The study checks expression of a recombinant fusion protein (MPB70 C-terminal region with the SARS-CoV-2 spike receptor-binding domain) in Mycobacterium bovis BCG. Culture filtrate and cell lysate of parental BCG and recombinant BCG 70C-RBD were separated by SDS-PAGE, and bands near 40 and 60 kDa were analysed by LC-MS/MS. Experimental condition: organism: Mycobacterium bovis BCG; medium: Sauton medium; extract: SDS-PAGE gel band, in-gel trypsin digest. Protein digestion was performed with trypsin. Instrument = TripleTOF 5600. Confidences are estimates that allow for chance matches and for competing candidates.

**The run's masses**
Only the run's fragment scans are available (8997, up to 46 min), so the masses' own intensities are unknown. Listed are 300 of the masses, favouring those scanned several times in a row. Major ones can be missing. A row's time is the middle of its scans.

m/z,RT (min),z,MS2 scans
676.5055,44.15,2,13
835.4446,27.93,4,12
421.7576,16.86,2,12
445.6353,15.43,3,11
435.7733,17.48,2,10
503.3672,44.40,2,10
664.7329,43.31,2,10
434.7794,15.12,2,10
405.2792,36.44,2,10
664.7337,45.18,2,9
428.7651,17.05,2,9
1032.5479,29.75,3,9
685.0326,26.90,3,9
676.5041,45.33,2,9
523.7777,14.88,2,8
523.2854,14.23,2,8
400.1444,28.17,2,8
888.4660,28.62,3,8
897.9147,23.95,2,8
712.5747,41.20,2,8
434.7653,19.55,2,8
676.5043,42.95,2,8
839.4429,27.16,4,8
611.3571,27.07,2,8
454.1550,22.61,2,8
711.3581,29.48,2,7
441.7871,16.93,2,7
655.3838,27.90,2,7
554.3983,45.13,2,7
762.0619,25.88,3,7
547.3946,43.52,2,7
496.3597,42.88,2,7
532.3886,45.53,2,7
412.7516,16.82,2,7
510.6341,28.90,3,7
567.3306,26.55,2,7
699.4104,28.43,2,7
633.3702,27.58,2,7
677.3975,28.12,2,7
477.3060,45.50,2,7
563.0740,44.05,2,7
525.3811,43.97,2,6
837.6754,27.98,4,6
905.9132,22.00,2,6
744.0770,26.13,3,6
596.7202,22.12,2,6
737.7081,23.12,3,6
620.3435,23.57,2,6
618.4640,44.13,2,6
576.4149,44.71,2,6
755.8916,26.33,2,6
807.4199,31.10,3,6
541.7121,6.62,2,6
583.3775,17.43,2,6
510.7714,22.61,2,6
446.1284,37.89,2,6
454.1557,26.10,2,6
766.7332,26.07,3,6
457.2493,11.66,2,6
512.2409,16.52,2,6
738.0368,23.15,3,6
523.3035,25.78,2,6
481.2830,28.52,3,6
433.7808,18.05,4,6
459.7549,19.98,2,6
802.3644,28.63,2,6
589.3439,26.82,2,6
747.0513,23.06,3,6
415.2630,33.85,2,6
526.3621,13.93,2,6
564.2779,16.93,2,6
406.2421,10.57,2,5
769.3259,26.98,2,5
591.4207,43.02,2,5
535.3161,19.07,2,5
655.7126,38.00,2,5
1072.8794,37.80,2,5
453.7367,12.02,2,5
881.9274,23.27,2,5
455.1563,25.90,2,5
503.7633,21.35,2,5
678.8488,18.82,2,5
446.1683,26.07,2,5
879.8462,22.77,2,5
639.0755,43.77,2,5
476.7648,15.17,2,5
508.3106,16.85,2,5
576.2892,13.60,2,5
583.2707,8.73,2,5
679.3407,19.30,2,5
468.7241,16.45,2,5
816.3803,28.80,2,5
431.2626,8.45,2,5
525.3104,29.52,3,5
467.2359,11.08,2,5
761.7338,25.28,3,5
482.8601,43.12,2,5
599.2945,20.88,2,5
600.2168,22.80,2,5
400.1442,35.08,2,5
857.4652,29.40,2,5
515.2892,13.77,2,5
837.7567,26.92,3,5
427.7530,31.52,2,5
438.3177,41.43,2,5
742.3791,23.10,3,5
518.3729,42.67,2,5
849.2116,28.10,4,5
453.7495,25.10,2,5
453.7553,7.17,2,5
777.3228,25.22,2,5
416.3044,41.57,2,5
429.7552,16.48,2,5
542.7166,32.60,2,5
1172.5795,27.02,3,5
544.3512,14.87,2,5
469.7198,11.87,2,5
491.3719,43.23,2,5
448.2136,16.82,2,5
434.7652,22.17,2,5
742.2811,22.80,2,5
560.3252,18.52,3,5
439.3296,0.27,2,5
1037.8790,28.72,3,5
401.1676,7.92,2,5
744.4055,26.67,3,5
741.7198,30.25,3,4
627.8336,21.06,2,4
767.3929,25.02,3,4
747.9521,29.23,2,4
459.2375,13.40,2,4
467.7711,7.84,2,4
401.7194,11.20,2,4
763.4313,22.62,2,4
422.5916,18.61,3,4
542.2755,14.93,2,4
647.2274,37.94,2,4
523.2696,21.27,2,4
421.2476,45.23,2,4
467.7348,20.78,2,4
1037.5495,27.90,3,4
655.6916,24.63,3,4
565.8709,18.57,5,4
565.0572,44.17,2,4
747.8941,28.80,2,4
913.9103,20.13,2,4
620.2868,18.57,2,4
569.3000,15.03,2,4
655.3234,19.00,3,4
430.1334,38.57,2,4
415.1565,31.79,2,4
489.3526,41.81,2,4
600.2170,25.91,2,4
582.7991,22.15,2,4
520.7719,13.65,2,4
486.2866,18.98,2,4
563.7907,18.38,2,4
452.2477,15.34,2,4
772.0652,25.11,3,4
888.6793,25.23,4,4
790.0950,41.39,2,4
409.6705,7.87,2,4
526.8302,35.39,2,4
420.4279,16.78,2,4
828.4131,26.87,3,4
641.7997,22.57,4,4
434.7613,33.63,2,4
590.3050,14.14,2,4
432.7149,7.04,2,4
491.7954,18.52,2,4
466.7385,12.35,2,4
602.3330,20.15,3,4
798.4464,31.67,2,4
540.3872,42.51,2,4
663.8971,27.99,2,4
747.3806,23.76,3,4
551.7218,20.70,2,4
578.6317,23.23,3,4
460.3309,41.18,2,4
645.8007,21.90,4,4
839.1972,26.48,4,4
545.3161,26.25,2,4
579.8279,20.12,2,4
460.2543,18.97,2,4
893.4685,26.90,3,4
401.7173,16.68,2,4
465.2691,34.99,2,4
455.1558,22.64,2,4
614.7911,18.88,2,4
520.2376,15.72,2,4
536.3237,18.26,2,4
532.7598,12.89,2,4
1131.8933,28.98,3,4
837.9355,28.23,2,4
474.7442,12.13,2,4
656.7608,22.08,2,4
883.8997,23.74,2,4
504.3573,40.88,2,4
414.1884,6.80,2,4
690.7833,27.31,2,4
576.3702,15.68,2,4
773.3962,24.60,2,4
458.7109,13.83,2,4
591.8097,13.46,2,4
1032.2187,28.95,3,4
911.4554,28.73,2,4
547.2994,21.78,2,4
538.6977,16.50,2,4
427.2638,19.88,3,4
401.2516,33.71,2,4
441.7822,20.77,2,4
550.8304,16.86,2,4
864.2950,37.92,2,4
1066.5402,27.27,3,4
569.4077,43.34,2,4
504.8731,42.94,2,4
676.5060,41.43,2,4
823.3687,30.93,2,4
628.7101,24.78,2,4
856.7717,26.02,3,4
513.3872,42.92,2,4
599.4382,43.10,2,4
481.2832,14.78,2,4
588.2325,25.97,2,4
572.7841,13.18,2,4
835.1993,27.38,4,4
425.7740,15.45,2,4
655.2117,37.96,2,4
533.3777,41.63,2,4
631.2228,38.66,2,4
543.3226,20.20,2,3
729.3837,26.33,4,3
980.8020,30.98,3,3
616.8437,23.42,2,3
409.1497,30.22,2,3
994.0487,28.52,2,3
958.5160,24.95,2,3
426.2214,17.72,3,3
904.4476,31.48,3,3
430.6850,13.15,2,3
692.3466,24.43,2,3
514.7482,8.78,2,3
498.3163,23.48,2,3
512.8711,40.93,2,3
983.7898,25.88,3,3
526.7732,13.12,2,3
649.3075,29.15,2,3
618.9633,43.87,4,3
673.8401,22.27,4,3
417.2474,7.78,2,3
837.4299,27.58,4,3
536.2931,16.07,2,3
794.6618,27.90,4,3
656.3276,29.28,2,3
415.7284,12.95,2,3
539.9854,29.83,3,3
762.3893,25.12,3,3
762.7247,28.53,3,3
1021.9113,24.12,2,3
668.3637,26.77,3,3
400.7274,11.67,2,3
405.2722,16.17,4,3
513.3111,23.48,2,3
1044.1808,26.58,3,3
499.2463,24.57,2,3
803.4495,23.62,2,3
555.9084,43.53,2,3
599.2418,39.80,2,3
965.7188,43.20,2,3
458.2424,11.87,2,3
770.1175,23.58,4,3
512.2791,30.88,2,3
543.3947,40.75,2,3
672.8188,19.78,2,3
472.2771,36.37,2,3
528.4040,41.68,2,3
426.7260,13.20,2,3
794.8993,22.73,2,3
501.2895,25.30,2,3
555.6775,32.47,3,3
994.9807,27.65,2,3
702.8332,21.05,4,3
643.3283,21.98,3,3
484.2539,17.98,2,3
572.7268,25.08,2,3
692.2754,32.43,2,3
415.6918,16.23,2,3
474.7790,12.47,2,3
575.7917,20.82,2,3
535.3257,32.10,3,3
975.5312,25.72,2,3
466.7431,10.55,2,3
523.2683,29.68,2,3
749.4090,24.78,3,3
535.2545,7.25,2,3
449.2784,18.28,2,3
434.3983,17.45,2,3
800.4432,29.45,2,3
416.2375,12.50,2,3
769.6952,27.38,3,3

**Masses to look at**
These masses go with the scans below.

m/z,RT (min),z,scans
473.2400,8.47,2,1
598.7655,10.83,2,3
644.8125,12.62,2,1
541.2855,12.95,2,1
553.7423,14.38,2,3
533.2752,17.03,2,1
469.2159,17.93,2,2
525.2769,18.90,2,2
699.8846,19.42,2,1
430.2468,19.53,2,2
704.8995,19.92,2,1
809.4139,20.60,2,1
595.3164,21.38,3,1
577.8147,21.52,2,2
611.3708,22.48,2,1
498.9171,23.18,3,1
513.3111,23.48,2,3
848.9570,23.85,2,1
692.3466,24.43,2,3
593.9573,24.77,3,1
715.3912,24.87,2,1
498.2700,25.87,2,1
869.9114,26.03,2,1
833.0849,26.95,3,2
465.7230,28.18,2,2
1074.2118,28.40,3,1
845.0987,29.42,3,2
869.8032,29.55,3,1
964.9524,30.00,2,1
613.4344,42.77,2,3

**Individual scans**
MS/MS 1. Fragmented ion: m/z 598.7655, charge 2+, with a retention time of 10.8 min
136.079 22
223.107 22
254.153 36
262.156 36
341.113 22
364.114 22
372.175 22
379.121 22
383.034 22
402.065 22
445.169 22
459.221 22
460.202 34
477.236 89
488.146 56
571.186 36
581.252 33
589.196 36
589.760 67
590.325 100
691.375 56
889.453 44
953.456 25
First choice: ENDM(ox)TLNTSR
How sure: probable, 90%
Lower-ranked matches: nothing close
Ion assignments: 262.156 -> y2; 477.236 -> y4; 590.325 -> y5; 691.375 -> y6; 341.113 -> b3-H2O; 488.146 -> b4-H2O; 589.196 -> b5-H2O; 589.760 -> parent-H2O 2+

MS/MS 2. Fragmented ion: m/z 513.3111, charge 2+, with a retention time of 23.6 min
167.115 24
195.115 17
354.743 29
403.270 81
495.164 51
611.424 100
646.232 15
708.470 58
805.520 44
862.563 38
First choice: YGPPPLLLR
How sure: confident, 99%
Lower-ranked matches: nothing close
Ion assignments: 611.424 -> y5; 708.470 -> y6; 354.743 -> y6 2+; 805.520 -> y7; 403.270 -> y7 2+; 862.563 -> y8; 195.115 -> int PP

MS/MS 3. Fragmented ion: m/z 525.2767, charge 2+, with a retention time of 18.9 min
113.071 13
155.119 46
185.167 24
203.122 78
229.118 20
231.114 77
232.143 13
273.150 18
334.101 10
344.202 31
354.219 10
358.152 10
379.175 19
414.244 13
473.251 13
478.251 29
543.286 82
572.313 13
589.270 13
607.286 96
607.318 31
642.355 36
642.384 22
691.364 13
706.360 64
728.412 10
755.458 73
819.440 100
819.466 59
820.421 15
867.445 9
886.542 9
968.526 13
First choice: VMLVEVM(ox)GR
How sure: confident, 99%
Lower-ranked matches: nothing close
Ion assignments: 232.143 -> y2; 379.175 -> y3; 478.251 -> y4; 607.286 -> y5; 706.360 -> y6; 819.440 -> y7; 231.114 -> b2; 344.202 -> b3; 572.313 -> b5; 414.244 -> y4-CH4SO; 589.270 -> y5-H2O; 642.355 -> y6-CH4SO; 203.122 -> a2; 229.118 -> int VE

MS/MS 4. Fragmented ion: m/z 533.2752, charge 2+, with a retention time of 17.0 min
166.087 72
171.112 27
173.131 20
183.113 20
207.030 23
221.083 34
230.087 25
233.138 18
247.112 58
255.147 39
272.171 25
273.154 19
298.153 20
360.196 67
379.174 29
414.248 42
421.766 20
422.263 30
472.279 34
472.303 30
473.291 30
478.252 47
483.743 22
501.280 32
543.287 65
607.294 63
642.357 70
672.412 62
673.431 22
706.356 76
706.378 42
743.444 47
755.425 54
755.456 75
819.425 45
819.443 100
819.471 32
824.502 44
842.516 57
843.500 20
Compared with scan 3, the neutral mass is about 16.00 Da heavier. The peaks in common include scan 3's y3, y4, y5, y6 and y7. Shifted by that mass: that scan's b2 to 247.112, b3 to 360.196.
First choice: VM(ox)LVEVM(ox)GR
How sure: confident, 99%
Lower-ranked matches: nothing close
Ion assignments: 379.174 -> y3; 478.252 -> y4; 607.294 -> y5; 706.356 -> y6; 819.443 -> y7; 483.743 -> y8 2+; 247.112 -> b2; 360.196 -> b3; 414.248 -> y4-CH4SO; 543.287 -> y5-CH4SO; 642.357 -> y6-CH4SO; 183.113 -> b2-CH4SO; 501.280 -> parent-CH4SO 2+

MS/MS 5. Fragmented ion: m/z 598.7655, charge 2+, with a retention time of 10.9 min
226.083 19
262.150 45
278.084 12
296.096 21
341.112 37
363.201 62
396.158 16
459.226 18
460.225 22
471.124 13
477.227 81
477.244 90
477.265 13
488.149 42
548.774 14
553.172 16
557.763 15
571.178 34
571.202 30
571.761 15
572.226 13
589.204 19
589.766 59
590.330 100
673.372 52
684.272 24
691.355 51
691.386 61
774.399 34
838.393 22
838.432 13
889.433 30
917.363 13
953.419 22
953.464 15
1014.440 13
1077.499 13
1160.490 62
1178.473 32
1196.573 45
Same precursor as scan 1 and at about the same time. Recurring here: scan 1's y2, y4, y5 and y6.
First choice: ENDM(ox)TLNTSR
How sure: confident, 99%
Lower-ranked matches: nothing close
Ion assignments: 262.150 -> y2; 363.201 -> y3; 477.244 -> y4; 590.330 -> y5; 691.386 -> y6; 838.393 -> y7; 953.419 -> y8; 477.227 -> y8 2+; 459.226 -> y4-H2O; 673.372 -> y6-H2O; 226.083 -> b2-H2O; 341.112 -> b3-H2O; 488.149 -> b4-H2O; 589.204 -> b5-H2O; 917.363 -> b8-H2O; 589.766 -> parent-H2O 2+

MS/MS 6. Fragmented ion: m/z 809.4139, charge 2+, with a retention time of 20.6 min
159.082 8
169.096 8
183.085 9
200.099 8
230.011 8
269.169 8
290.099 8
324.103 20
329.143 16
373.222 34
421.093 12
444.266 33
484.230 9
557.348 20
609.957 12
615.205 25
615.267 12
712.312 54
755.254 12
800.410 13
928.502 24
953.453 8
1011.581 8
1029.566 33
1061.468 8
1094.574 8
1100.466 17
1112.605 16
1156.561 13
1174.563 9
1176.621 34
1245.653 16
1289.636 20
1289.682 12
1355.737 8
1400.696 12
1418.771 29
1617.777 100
First choice: AQEIM(ox)TELEIAPTR
How sure: probable, 90%
Lower-ranked matches: nothing close
Ion assignments: 373.222 -> y3; 557.348 -> y5; 928.502 -> y8; 1029.566 -> y9; 1289.682 -> y11; 329.143 -> b3; 1061.468 -> b9; 1174.563 -> b10; 1400.696 -> y12-H2O; 1156.561 -> b10-H2O; 800.410 -> parent-H2O 2+

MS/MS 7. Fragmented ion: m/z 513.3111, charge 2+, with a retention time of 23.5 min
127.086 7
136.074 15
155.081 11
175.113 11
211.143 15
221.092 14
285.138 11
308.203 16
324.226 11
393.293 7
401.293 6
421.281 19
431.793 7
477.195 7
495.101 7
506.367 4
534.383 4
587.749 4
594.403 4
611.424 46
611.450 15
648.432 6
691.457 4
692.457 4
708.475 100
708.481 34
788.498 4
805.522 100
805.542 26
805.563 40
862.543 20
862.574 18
Same precursor as scan 2 and at about the same time. Shared peaks include that scan's y5, y6, y7 and y8.
First choice: YGPPPLLLR
How sure: confident, 99%
Lower-ranked matches: nothing close
Ion assignments: 401.293 -> y3; 611.424 -> y5; 708.475 -> y6; 805.522 -> y7; 862.543 -> y8; 221.092 -> b2; 594.403 -> y5-NH3; 691.457 -> y6-NH3; 788.498 -> y7-NH3; 127.086 -> int GP-CO; 155.081 -> int GP; 211.143 -> int PL; 324.226 -> int PLL; 421.281 -> int PPLL; 136.074 -> imm Y

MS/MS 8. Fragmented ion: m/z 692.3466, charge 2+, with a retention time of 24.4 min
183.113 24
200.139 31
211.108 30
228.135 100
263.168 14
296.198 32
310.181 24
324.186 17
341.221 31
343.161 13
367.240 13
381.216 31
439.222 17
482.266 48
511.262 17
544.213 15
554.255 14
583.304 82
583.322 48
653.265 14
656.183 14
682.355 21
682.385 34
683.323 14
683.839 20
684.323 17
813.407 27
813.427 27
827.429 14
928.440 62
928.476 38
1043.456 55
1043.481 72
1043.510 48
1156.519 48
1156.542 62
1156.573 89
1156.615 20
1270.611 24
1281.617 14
First choice: LNLDDMVTTAYK
How sure: confident, 99%
Lower-ranked matches: nothing close
Ion assignments: 310.181 -> y2; 381.216 -> y3; 482.266 -> y4; 583.304 -> y5; 682.385 -> y6; 813.427 -> y7; 928.440 -> y8; 1043.481 -> y9; 1156.573 -> y10; 1270.611 -> y11; 228.135 -> b2; 341.221 -> b3; 211.108 -> b2-NH3; 439.222 -> b4-NH3; 554.255 -> b5-NH3; 200.139 -> a2; 683.839 -> parent-NH3 2+

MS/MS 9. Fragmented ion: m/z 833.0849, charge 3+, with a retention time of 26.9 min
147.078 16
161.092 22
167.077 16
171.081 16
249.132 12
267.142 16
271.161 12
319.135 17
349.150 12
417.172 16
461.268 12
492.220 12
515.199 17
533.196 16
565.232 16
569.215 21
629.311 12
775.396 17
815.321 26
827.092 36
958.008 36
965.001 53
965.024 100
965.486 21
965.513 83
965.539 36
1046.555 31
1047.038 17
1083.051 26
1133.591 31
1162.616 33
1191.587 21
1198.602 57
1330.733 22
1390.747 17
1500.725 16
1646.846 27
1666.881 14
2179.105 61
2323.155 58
First choice: no reliable match

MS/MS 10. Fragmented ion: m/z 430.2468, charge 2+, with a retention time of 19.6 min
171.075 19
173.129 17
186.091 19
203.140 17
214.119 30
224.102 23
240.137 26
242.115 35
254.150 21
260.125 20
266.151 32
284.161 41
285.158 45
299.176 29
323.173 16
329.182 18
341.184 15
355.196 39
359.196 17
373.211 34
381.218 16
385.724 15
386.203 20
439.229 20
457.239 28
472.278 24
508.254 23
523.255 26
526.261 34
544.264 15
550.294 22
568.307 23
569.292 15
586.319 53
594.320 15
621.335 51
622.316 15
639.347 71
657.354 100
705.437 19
First choice: LSTAVNAIA
How sure: likely, 70%
Lower-ranked matches: nothing close
Ion assignments: 203.140 -> y2; 373.211 -> b4; 472.278 -> b5; 586.319 -> b6; 657.354 -> b7; 284.161 -> b3-H2O; 355.196 -> b4-H2O; 568.307 -> b6-H2O; 569.292 -> b6-NH3; 639.347 -> b7-H2O; 173.129 -> a2; 242.115 -> int STA-H2O; 260.125 -> int STA; 285.158 -> int AVN; 359.196 -> int STAV; 386.203 -> int TAVN

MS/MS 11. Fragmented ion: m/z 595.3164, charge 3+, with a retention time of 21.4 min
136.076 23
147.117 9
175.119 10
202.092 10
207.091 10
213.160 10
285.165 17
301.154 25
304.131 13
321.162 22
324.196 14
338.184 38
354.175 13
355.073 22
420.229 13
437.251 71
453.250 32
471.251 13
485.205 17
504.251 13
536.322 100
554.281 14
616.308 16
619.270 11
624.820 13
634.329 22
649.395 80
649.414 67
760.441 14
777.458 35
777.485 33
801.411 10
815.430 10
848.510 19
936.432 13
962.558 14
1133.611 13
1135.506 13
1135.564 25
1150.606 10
First choice: LGNSVYTSNAQLVVYR
How sure: confident, 99%
Lower-ranked matches: nothing close
Ion assignments: 175.119 -> y1; 338.184 -> y2; 437.251 -> y3; 536.322 -> y4; 649.395 -> y5; 777.458 -> y6; 848.510 -> y7; 962.558 -> y8; 1150.606 -> y10; 471.251 -> b5; 634.329 -> b6; 936.432 -> b9; 321.162 -> y2-NH3; 420.229 -> y3-NH3; 760.441 -> y6-NH3; 1133.611 -> y10-NH3; 354.175 -> b4-H2O; 453.250 -> b5-H2O; 616.308 -> b6-H2O; 213.160 -> int LV; 136.076 -> imm Y

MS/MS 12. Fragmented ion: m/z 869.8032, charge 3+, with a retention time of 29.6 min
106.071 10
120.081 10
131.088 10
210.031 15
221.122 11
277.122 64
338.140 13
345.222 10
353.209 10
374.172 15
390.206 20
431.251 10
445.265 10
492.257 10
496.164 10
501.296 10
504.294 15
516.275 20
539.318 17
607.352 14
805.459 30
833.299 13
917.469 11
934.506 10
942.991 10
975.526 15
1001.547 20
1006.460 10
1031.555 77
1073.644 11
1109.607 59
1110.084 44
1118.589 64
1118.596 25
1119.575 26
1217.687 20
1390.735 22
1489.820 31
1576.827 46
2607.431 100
First choice: FEIPVVAHPTDALVSPEFAIELGR
How sure: probable, 90%
Lower-ranked matches: nothing close
Ion assignments: 345.222 -> y3; 805.459 -> y7; 934.506 -> y8; 1031.555 -> y9; 516.275 -> y9 2+; 1118.589 -> y10; 1109.607 -> y21 2+; 277.122 -> b2; 390.206 -> b3; 1390.735 -> b13; 1489.820 -> b14; 1576.827 -> b15; 917.469 -> y8-NH3; 374.172 -> int PEF; 504.294 -> int PVVAH; 120.081 -> imm F

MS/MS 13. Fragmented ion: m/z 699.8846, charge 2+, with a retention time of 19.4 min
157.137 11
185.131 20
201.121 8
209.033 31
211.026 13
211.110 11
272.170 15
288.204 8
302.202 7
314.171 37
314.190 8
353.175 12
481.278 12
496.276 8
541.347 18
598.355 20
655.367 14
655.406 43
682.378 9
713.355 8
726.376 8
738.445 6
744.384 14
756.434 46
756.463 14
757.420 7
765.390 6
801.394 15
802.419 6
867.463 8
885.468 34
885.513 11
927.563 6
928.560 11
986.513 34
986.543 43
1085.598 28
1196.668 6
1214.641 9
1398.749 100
First choice: AIEVTETGGPGVLR
How sure: confident, 99%
Lower-ranked matches: nothing close
Ion assignments: 288.204 -> y2; 541.347 -> y5; 756.434 -> y8; 885.468 -> y9; 986.513 -> y10; 1085.598 -> y11; 1214.641 -> y12; 185.131 -> b2; 314.171 -> b3; 744.384 -> b7; 801.394 -> b8; 867.463 -> y9-H2O; 655.367 -> y13-H2O 2+; 496.276 -> b5-H2O; 726.376 -> b7-H2O

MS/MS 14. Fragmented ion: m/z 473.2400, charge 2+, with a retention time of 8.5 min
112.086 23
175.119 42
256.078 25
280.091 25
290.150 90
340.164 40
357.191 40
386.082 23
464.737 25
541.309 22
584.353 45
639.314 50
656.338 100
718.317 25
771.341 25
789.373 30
First choice: RAELADDR
How sure: confident, 99%
Lower-ranked matches: nothing close
Ion assignments: 175.119 -> y1; 290.150 -> y2; 789.373 -> y7; 357.191 -> b3; 541.309 -> b5; 656.338 -> b6; 340.164 -> b3-NH3; 639.314 -> b6-NH3; 112.086 -> imm R-NH3

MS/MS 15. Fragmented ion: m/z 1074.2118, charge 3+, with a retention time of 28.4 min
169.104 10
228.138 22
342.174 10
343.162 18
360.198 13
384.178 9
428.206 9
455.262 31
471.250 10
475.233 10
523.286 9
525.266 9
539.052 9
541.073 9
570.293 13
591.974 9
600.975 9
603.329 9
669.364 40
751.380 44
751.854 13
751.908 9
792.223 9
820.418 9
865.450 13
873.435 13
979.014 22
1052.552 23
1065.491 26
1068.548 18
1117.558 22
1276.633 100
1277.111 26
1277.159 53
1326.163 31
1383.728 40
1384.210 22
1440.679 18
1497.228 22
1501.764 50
First choice: VQNLDVGDYIFQVEVPTEEVTEIKN(deam)GQR
How sure: probable, 90%
Lower-ranked matches: nothing close
Ion assignments: 360.198 -> y3; 475.233 -> y4; 603.329 -> y5; 523.286 -> y9 2+; 1501.764 -> y13; 751.380 -> y13 2+; 865.450 -> y15 2+; 979.014 -> y17 2+; 1052.552 -> y18 2+; 1276.633 -> y22 2+; 1326.163 -> y23 2+; 1497.228 -> y26 2+; 228.138 -> b2; 342.174 -> b3; 455.262 -> b4; 570.293 -> b5; 669.364 -> b6; 1117.558 -> b10; 1068.548 -> parent-NH3 3+; 343.162 -> int NLD

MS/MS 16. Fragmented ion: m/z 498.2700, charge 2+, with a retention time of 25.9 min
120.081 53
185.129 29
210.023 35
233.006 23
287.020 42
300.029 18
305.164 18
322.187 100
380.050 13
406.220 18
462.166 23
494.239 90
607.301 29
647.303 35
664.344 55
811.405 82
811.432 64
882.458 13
First choice: LAFGIGDFR
How sure: confident, 99%
Lower-ranked matches: nothing close
Ion assignments: 322.187 -> y2; 494.239 -> y4; 664.344 -> y6; 811.405 -> y7; 882.458 -> y8; 185.129 -> b2; 305.164 -> y2-NH3; 647.303 -> y6-NH3; 120.081 -> imm F

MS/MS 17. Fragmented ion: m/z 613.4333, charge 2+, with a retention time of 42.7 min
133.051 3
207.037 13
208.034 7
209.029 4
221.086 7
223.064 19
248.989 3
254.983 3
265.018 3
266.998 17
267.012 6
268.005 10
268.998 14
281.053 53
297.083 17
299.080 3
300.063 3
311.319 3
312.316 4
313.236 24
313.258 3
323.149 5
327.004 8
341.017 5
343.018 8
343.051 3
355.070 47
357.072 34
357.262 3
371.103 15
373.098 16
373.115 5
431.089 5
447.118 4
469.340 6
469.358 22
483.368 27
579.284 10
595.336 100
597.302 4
First choice: not identified

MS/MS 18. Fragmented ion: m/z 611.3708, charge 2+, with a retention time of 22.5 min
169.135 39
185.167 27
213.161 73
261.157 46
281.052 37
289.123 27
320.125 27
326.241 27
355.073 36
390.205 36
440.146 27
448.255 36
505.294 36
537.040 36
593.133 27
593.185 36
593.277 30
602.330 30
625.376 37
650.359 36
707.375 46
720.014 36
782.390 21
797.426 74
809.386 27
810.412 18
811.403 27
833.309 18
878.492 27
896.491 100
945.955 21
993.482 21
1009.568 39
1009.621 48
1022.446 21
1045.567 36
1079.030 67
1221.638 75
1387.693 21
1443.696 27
First choice: IVIVGDILHSR
How sure: probable, 90%
Lower-ranked matches: nothing close
Ion assignments: 625.376 -> y5; 797.426 -> y7; 896.491 -> y8; 1009.568 -> y9; 505.294 -> y9 2+; 213.161 -> b2; 326.241 -> b3; 390.205 -> y7-H2O 2+; 878.492 -> y8-H2O; 185.167 -> a2

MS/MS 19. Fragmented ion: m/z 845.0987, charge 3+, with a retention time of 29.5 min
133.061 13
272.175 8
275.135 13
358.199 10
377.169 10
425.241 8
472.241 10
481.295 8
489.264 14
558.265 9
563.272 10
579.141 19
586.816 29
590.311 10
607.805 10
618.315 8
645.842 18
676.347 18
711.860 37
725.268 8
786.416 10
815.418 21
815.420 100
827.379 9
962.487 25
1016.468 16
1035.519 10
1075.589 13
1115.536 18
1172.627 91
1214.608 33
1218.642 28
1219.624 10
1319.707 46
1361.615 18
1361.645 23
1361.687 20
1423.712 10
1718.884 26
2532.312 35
First choice: TAGDAEKLDDVVFPLFPQGGGFPR
How sure: probable, 90%
Lower-ranked matches: nothing close
Ion assignments: 272.175 -> y2; 590.311 -> y6; 815.418 -> y8; 962.487 -> y9; 1075.589 -> y10; 1172.627 -> y11; 586.816 -> y11 2+; 1319.707 -> y12; 1016.468 -> b10; 1115.536 -> b11; 558.265 -> b11 2+; 1214.608 -> b12; 607.805 -> b12 2+; 1361.645 -> b13; 786.416 -> b15 2+; 1718.884 -> b16

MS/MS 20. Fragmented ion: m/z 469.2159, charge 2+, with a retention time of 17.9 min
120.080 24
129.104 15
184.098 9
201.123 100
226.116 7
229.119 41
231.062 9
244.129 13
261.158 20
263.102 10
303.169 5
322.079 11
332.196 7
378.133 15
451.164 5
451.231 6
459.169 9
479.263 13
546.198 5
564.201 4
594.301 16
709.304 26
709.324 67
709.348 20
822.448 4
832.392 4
First choice: DLDDFANK
How sure: confident, 99%
Lower-ranked matches: nothing close
Ion assignments: 261.158 -> y2; 332.196 -> y3; 479.263 -> y4; 594.301 -> y5; 709.324 -> y6; 229.119 -> b2; 459.169 -> b4; 129.104 -> y1-H2O; 244.129 -> y2-NH3; 201.123 -> a2; 231.062 -> int DD; 263.102 -> int DF; 378.133 -> int DDF; 120.080 -> imm F

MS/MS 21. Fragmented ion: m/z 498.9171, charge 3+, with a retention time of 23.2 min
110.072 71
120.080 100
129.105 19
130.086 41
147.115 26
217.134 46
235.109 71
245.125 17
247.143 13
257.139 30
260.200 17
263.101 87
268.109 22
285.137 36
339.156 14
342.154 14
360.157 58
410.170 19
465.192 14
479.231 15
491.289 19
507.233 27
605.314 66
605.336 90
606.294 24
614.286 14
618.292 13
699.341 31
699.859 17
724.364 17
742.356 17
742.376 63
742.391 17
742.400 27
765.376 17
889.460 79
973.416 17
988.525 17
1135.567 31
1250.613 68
First choice: PFDFVFHGGSGSLK
How sure: confident, 99%
Lower-ranked matches: nothing close
Ion assignments: 147.115 -> y1; 260.200 -> y2; 491.289 -> y5; 605.336 -> y7; 742.391 -> y8; 889.460 -> y9; 988.525 -> y10; 1135.567 -> y11; 1250.613 -> y12; 699.341 -> y13 2+; 245.125 -> b2; 360.157 -> b3; 507.233 -> b4; 606.294 -> b5; 618.292 -> b12 2+; 130.086 -> y1-NH3; 724.364 -> y8-H2O; 217.134 -> a2; 479.231 -> a4; 247.143 -> int FV; 285.137 -> int FH; 110.072 -> imm H; 120.080 -> imm F

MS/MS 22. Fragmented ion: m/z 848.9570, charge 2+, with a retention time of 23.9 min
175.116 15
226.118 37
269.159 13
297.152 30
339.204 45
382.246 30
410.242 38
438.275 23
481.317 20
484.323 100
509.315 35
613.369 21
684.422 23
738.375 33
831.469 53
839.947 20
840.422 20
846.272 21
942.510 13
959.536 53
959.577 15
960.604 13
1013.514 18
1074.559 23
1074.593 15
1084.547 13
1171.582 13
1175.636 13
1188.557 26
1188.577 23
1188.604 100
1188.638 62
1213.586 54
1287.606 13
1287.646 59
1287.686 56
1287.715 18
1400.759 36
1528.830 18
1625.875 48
First choice: APGALVNDQFAEPLVR
How sure: confident, 99%
Lower-ranked matches: nothing close
Ion assignments: 175.116 -> y1; 484.323 -> y4; 613.369 -> y5; 831.469 -> y7; 959.536 -> y8; 1074.559 -> y9; 1188.604 -> y10; 1287.686 -> y11; 1400.759 -> y12; 1528.830 -> y14; 1625.875 -> y15; 226.118 -> b3; 297.152 -> b4; 410.242 -> b5; 509.315 -> b6; 738.375 -> b8; 1013.514 -> b10; 1084.547 -> b11; 1213.586 -> b12; 942.510 -> y8-NH3; 1171.582 -> y10-NH3; 382.246 -> a5; 481.317 -> a6; 839.947 -> parent-H2O 2+; 339.204 -> int PGAL; 438.275 -> int PGALV

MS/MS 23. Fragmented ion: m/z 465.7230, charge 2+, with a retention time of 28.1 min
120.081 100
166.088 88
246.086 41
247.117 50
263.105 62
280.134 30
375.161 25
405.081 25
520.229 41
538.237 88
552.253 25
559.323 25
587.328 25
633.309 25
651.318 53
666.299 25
First choice: VM(ox)FSGLNF
How sure: probable, 90%
Lower-ranked matches: nothing close
Ion assignments: 166.088 -> y1; 280.134 -> y2; 538.237 -> b5; 651.318 -> b6; 263.105 -> y2-NH3; 520.229 -> b5-H2O; 633.309 -> b6-H2O; 120.081 -> imm F

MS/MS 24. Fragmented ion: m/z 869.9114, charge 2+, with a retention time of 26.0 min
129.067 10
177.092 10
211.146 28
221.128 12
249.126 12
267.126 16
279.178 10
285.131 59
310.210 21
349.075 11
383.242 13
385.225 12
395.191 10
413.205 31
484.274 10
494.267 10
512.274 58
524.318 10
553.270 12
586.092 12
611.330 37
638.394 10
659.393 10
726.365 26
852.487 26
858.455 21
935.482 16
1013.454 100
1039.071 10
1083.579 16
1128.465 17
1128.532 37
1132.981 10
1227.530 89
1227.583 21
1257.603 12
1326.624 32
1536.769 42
First choice: SDPLVVDPYAEAFC(cam)R
How sure: probable, 90%
Lower-ranked matches: nothing close
Ion assignments: 1013.454 -> y8; 1128.465 -> y9; 1227.530 -> y10; 1326.624 -> y11; 1536.769 -> y13; 413.205 -> b4; 512.274 -> b5; 611.330 -> b6; 726.365 -> b7; 1257.603 -> b12; 395.191 -> b4-H2O; 494.267 -> b5-H2O; 484.274 -> a5; 211.146 -> int PL

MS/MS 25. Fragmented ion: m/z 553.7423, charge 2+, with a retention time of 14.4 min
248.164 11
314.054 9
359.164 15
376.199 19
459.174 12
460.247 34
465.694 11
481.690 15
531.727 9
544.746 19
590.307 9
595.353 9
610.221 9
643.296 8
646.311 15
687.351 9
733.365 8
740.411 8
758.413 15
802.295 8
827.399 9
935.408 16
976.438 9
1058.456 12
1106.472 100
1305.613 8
First choice: GNSDSWPDTK
How sure: confident, 99%
Lower-ranked matches: nothing close
Ion assignments: 248.164 -> y2; 460.247 -> y4; 733.365 -> y6; 935.408 -> y8; 544.746 -> parent-H2O 2+

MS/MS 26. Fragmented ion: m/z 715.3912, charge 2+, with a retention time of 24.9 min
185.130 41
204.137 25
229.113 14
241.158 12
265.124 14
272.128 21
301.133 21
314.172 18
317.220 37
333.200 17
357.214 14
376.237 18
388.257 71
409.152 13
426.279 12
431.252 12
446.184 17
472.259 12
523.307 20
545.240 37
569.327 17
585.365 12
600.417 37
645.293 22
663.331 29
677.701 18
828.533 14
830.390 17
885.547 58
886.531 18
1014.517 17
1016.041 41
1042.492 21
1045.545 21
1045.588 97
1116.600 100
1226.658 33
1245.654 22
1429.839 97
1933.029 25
First choice: LAEAC(cam)GLDLVALGK
How sure: confident, 99%
Lower-ranked matches: nothing close
Ion assignments: 204.137 -> y2; 317.220 -> y3; 388.257 -> y4; 600.417 -> y6; 828.533 -> y8; 885.547 -> y9; 1045.588 -> y10; 1116.600 -> y11; 1245.654 -> y12; 185.130 -> b2; 314.172 -> b3; 545.240 -> b5; 830.390 -> b8; 1226.658 -> b12; 272.128 -> int AEA

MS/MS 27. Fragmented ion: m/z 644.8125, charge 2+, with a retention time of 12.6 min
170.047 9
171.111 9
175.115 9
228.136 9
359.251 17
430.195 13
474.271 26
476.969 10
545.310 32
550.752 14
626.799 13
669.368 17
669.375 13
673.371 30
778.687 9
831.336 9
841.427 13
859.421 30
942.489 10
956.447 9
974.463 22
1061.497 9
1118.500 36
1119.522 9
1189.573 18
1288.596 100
First choice: VAGSDGEQADAIR
How sure: confident, 99%
Lower-ranked matches: nothing close
Ion assignments: 474.271 -> y4; 545.310 -> y5; 673.371 -> y6; 859.421 -> y8; 974.463 -> y9; 1061.497 -> y10; 1118.500 -> y11; 1189.573 -> y12; 171.111 -> b2; 228.136 -> b3; 430.195 -> b5; 841.427 -> y8-H2O; 956.447 -> y9-H2O; 550.752 -> y11-H2O 2+

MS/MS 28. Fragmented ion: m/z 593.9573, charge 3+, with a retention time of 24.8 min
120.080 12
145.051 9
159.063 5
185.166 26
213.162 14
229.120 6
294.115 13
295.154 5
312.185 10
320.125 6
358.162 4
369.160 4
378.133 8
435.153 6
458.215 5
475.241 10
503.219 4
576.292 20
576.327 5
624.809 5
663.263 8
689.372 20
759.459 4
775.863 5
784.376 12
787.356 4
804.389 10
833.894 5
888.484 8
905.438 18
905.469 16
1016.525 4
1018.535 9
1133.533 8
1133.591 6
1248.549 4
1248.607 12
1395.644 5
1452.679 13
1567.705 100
First choice: LVDGFDDLTDITYHR
How sure: confident, 99%
Lower-ranked matches: nothing close
Ion assignments: 475.241 -> y3; 576.292 -> y4; 689.372 -> y5; 804.389 -> y6; 905.438 -> y7; 1018.535 -> y8; 1248.607 -> y10; 624.809 -> y10 2+; 1395.644 -> y11; 1452.679 -> y12; 1567.705 -> y13; 833.894 -> y14 2+; 213.162 -> b2; 295.154 -> y2-NH3; 458.215 -> y3-NH3; 185.166 -> a2; 229.120 -> int DL; 320.125 -> int DGF; 378.133 -> int FDD; 435.153 -> int DGFD; 120.080 -> imm F

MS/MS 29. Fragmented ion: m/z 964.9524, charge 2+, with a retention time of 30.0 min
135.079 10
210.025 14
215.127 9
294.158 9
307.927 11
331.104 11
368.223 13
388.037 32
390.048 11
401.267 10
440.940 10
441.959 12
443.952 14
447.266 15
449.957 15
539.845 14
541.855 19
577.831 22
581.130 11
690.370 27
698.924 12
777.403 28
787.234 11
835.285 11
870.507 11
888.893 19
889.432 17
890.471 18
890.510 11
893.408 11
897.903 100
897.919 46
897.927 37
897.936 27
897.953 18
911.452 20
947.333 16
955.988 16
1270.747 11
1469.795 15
First choice: unknown

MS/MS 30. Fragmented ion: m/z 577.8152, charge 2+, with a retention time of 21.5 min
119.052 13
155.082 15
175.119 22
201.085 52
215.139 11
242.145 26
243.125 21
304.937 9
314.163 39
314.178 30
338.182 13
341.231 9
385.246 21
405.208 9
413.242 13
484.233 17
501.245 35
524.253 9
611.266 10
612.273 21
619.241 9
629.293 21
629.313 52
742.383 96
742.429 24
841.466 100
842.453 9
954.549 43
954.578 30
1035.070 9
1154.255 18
First choice: AEIVLQYYR
How sure: confident, 99%
Lower-ranked matches: nothing close
Ion assignments: 175.119 -> y1; 338.182 -> y2; 501.245 -> y3; 629.313 -> y4; 742.383 -> y5; 841.466 -> y6; 954.549 -> y7; 201.085 -> b2; 413.242 -> b4; 612.273 -> y4-NH3; 385.246 -> a4

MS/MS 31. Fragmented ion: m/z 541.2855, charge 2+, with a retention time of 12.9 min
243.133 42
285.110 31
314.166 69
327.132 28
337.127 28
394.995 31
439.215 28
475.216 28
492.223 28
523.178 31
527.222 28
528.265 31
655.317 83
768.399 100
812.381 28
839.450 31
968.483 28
First choice: IEALGAGEHGK
How sure: probable, 85%
Lower-ranked matches: nothing close
Ion assignments: 655.317 -> y7; 768.399 -> y8; 839.450 -> y9; 968.483 -> y10; 243.133 -> b2; 314.166 -> b3

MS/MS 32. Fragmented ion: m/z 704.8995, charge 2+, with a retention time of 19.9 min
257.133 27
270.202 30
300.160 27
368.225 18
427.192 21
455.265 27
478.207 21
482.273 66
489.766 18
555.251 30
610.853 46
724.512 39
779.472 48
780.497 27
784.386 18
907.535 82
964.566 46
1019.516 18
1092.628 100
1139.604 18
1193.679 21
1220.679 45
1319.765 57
First choice: LRPDILAQGQQVA
How sure: confident, 99%
Lower-ranked matches: nothing close
Ion assignments: 1139.604 -> y11; 482.273 -> b4; 779.472 -> b7; 907.535 -> b8; 964.566 -> b9; 1092.628 -> b10; 1220.679 -> b11; 610.853 -> b11 2+; 1319.765 -> b12; 300.160 -> y3-NH3

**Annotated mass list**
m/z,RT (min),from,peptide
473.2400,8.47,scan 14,RAELADDR
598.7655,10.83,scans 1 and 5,ENDM(ox)TLNTSR
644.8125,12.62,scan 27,VAGSDGEQADAIR
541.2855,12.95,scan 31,IEALGAGEHGK
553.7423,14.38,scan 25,GNSDSWPDTK
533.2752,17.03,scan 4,VM(ox)LVEVM(ox)GR
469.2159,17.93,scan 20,DLDDFANK
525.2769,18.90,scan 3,VMLVEVM(ox)GR
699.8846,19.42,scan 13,AIEVTETGGPGVLR
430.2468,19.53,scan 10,LSTAVNAIA (uncertain)
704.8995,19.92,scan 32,LRPDILAQGQQVA
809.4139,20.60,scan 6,AQEIM(ox)TELEIAPTR
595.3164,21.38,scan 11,LGNSVYTSNAQLVVYR
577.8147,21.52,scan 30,AEIVLQYYR
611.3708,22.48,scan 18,IVIVGDILHSR
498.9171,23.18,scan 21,PFDFVFHGGSGSLK
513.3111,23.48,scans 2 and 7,YGPPPLLLR
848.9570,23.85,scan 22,APGALVNDQFAEPLVR
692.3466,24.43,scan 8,LNLDDMVTTAYK
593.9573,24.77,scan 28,LVDGFDDLTDITYHR
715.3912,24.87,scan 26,LAEAC(cam)GLDLVALGK
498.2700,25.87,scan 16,LAFGIGDFR
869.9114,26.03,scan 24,SDPLVVDPYAEAFC(cam)R
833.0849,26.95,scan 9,not assigned
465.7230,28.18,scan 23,VM(ox)FSGLNF
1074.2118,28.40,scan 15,VQNLDVGDYIFQVEVPTEEVTEIKN(deam)GQR
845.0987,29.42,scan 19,TAGDAEKLDDVVFPLFPQGGGFPR
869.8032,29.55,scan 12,FEIPVVAHPTDALVSPEFAIELGR
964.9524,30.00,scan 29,not assigned
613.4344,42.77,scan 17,"likely an ethoxylated polymer, one of a series 44.026 Da apart in neutral mass"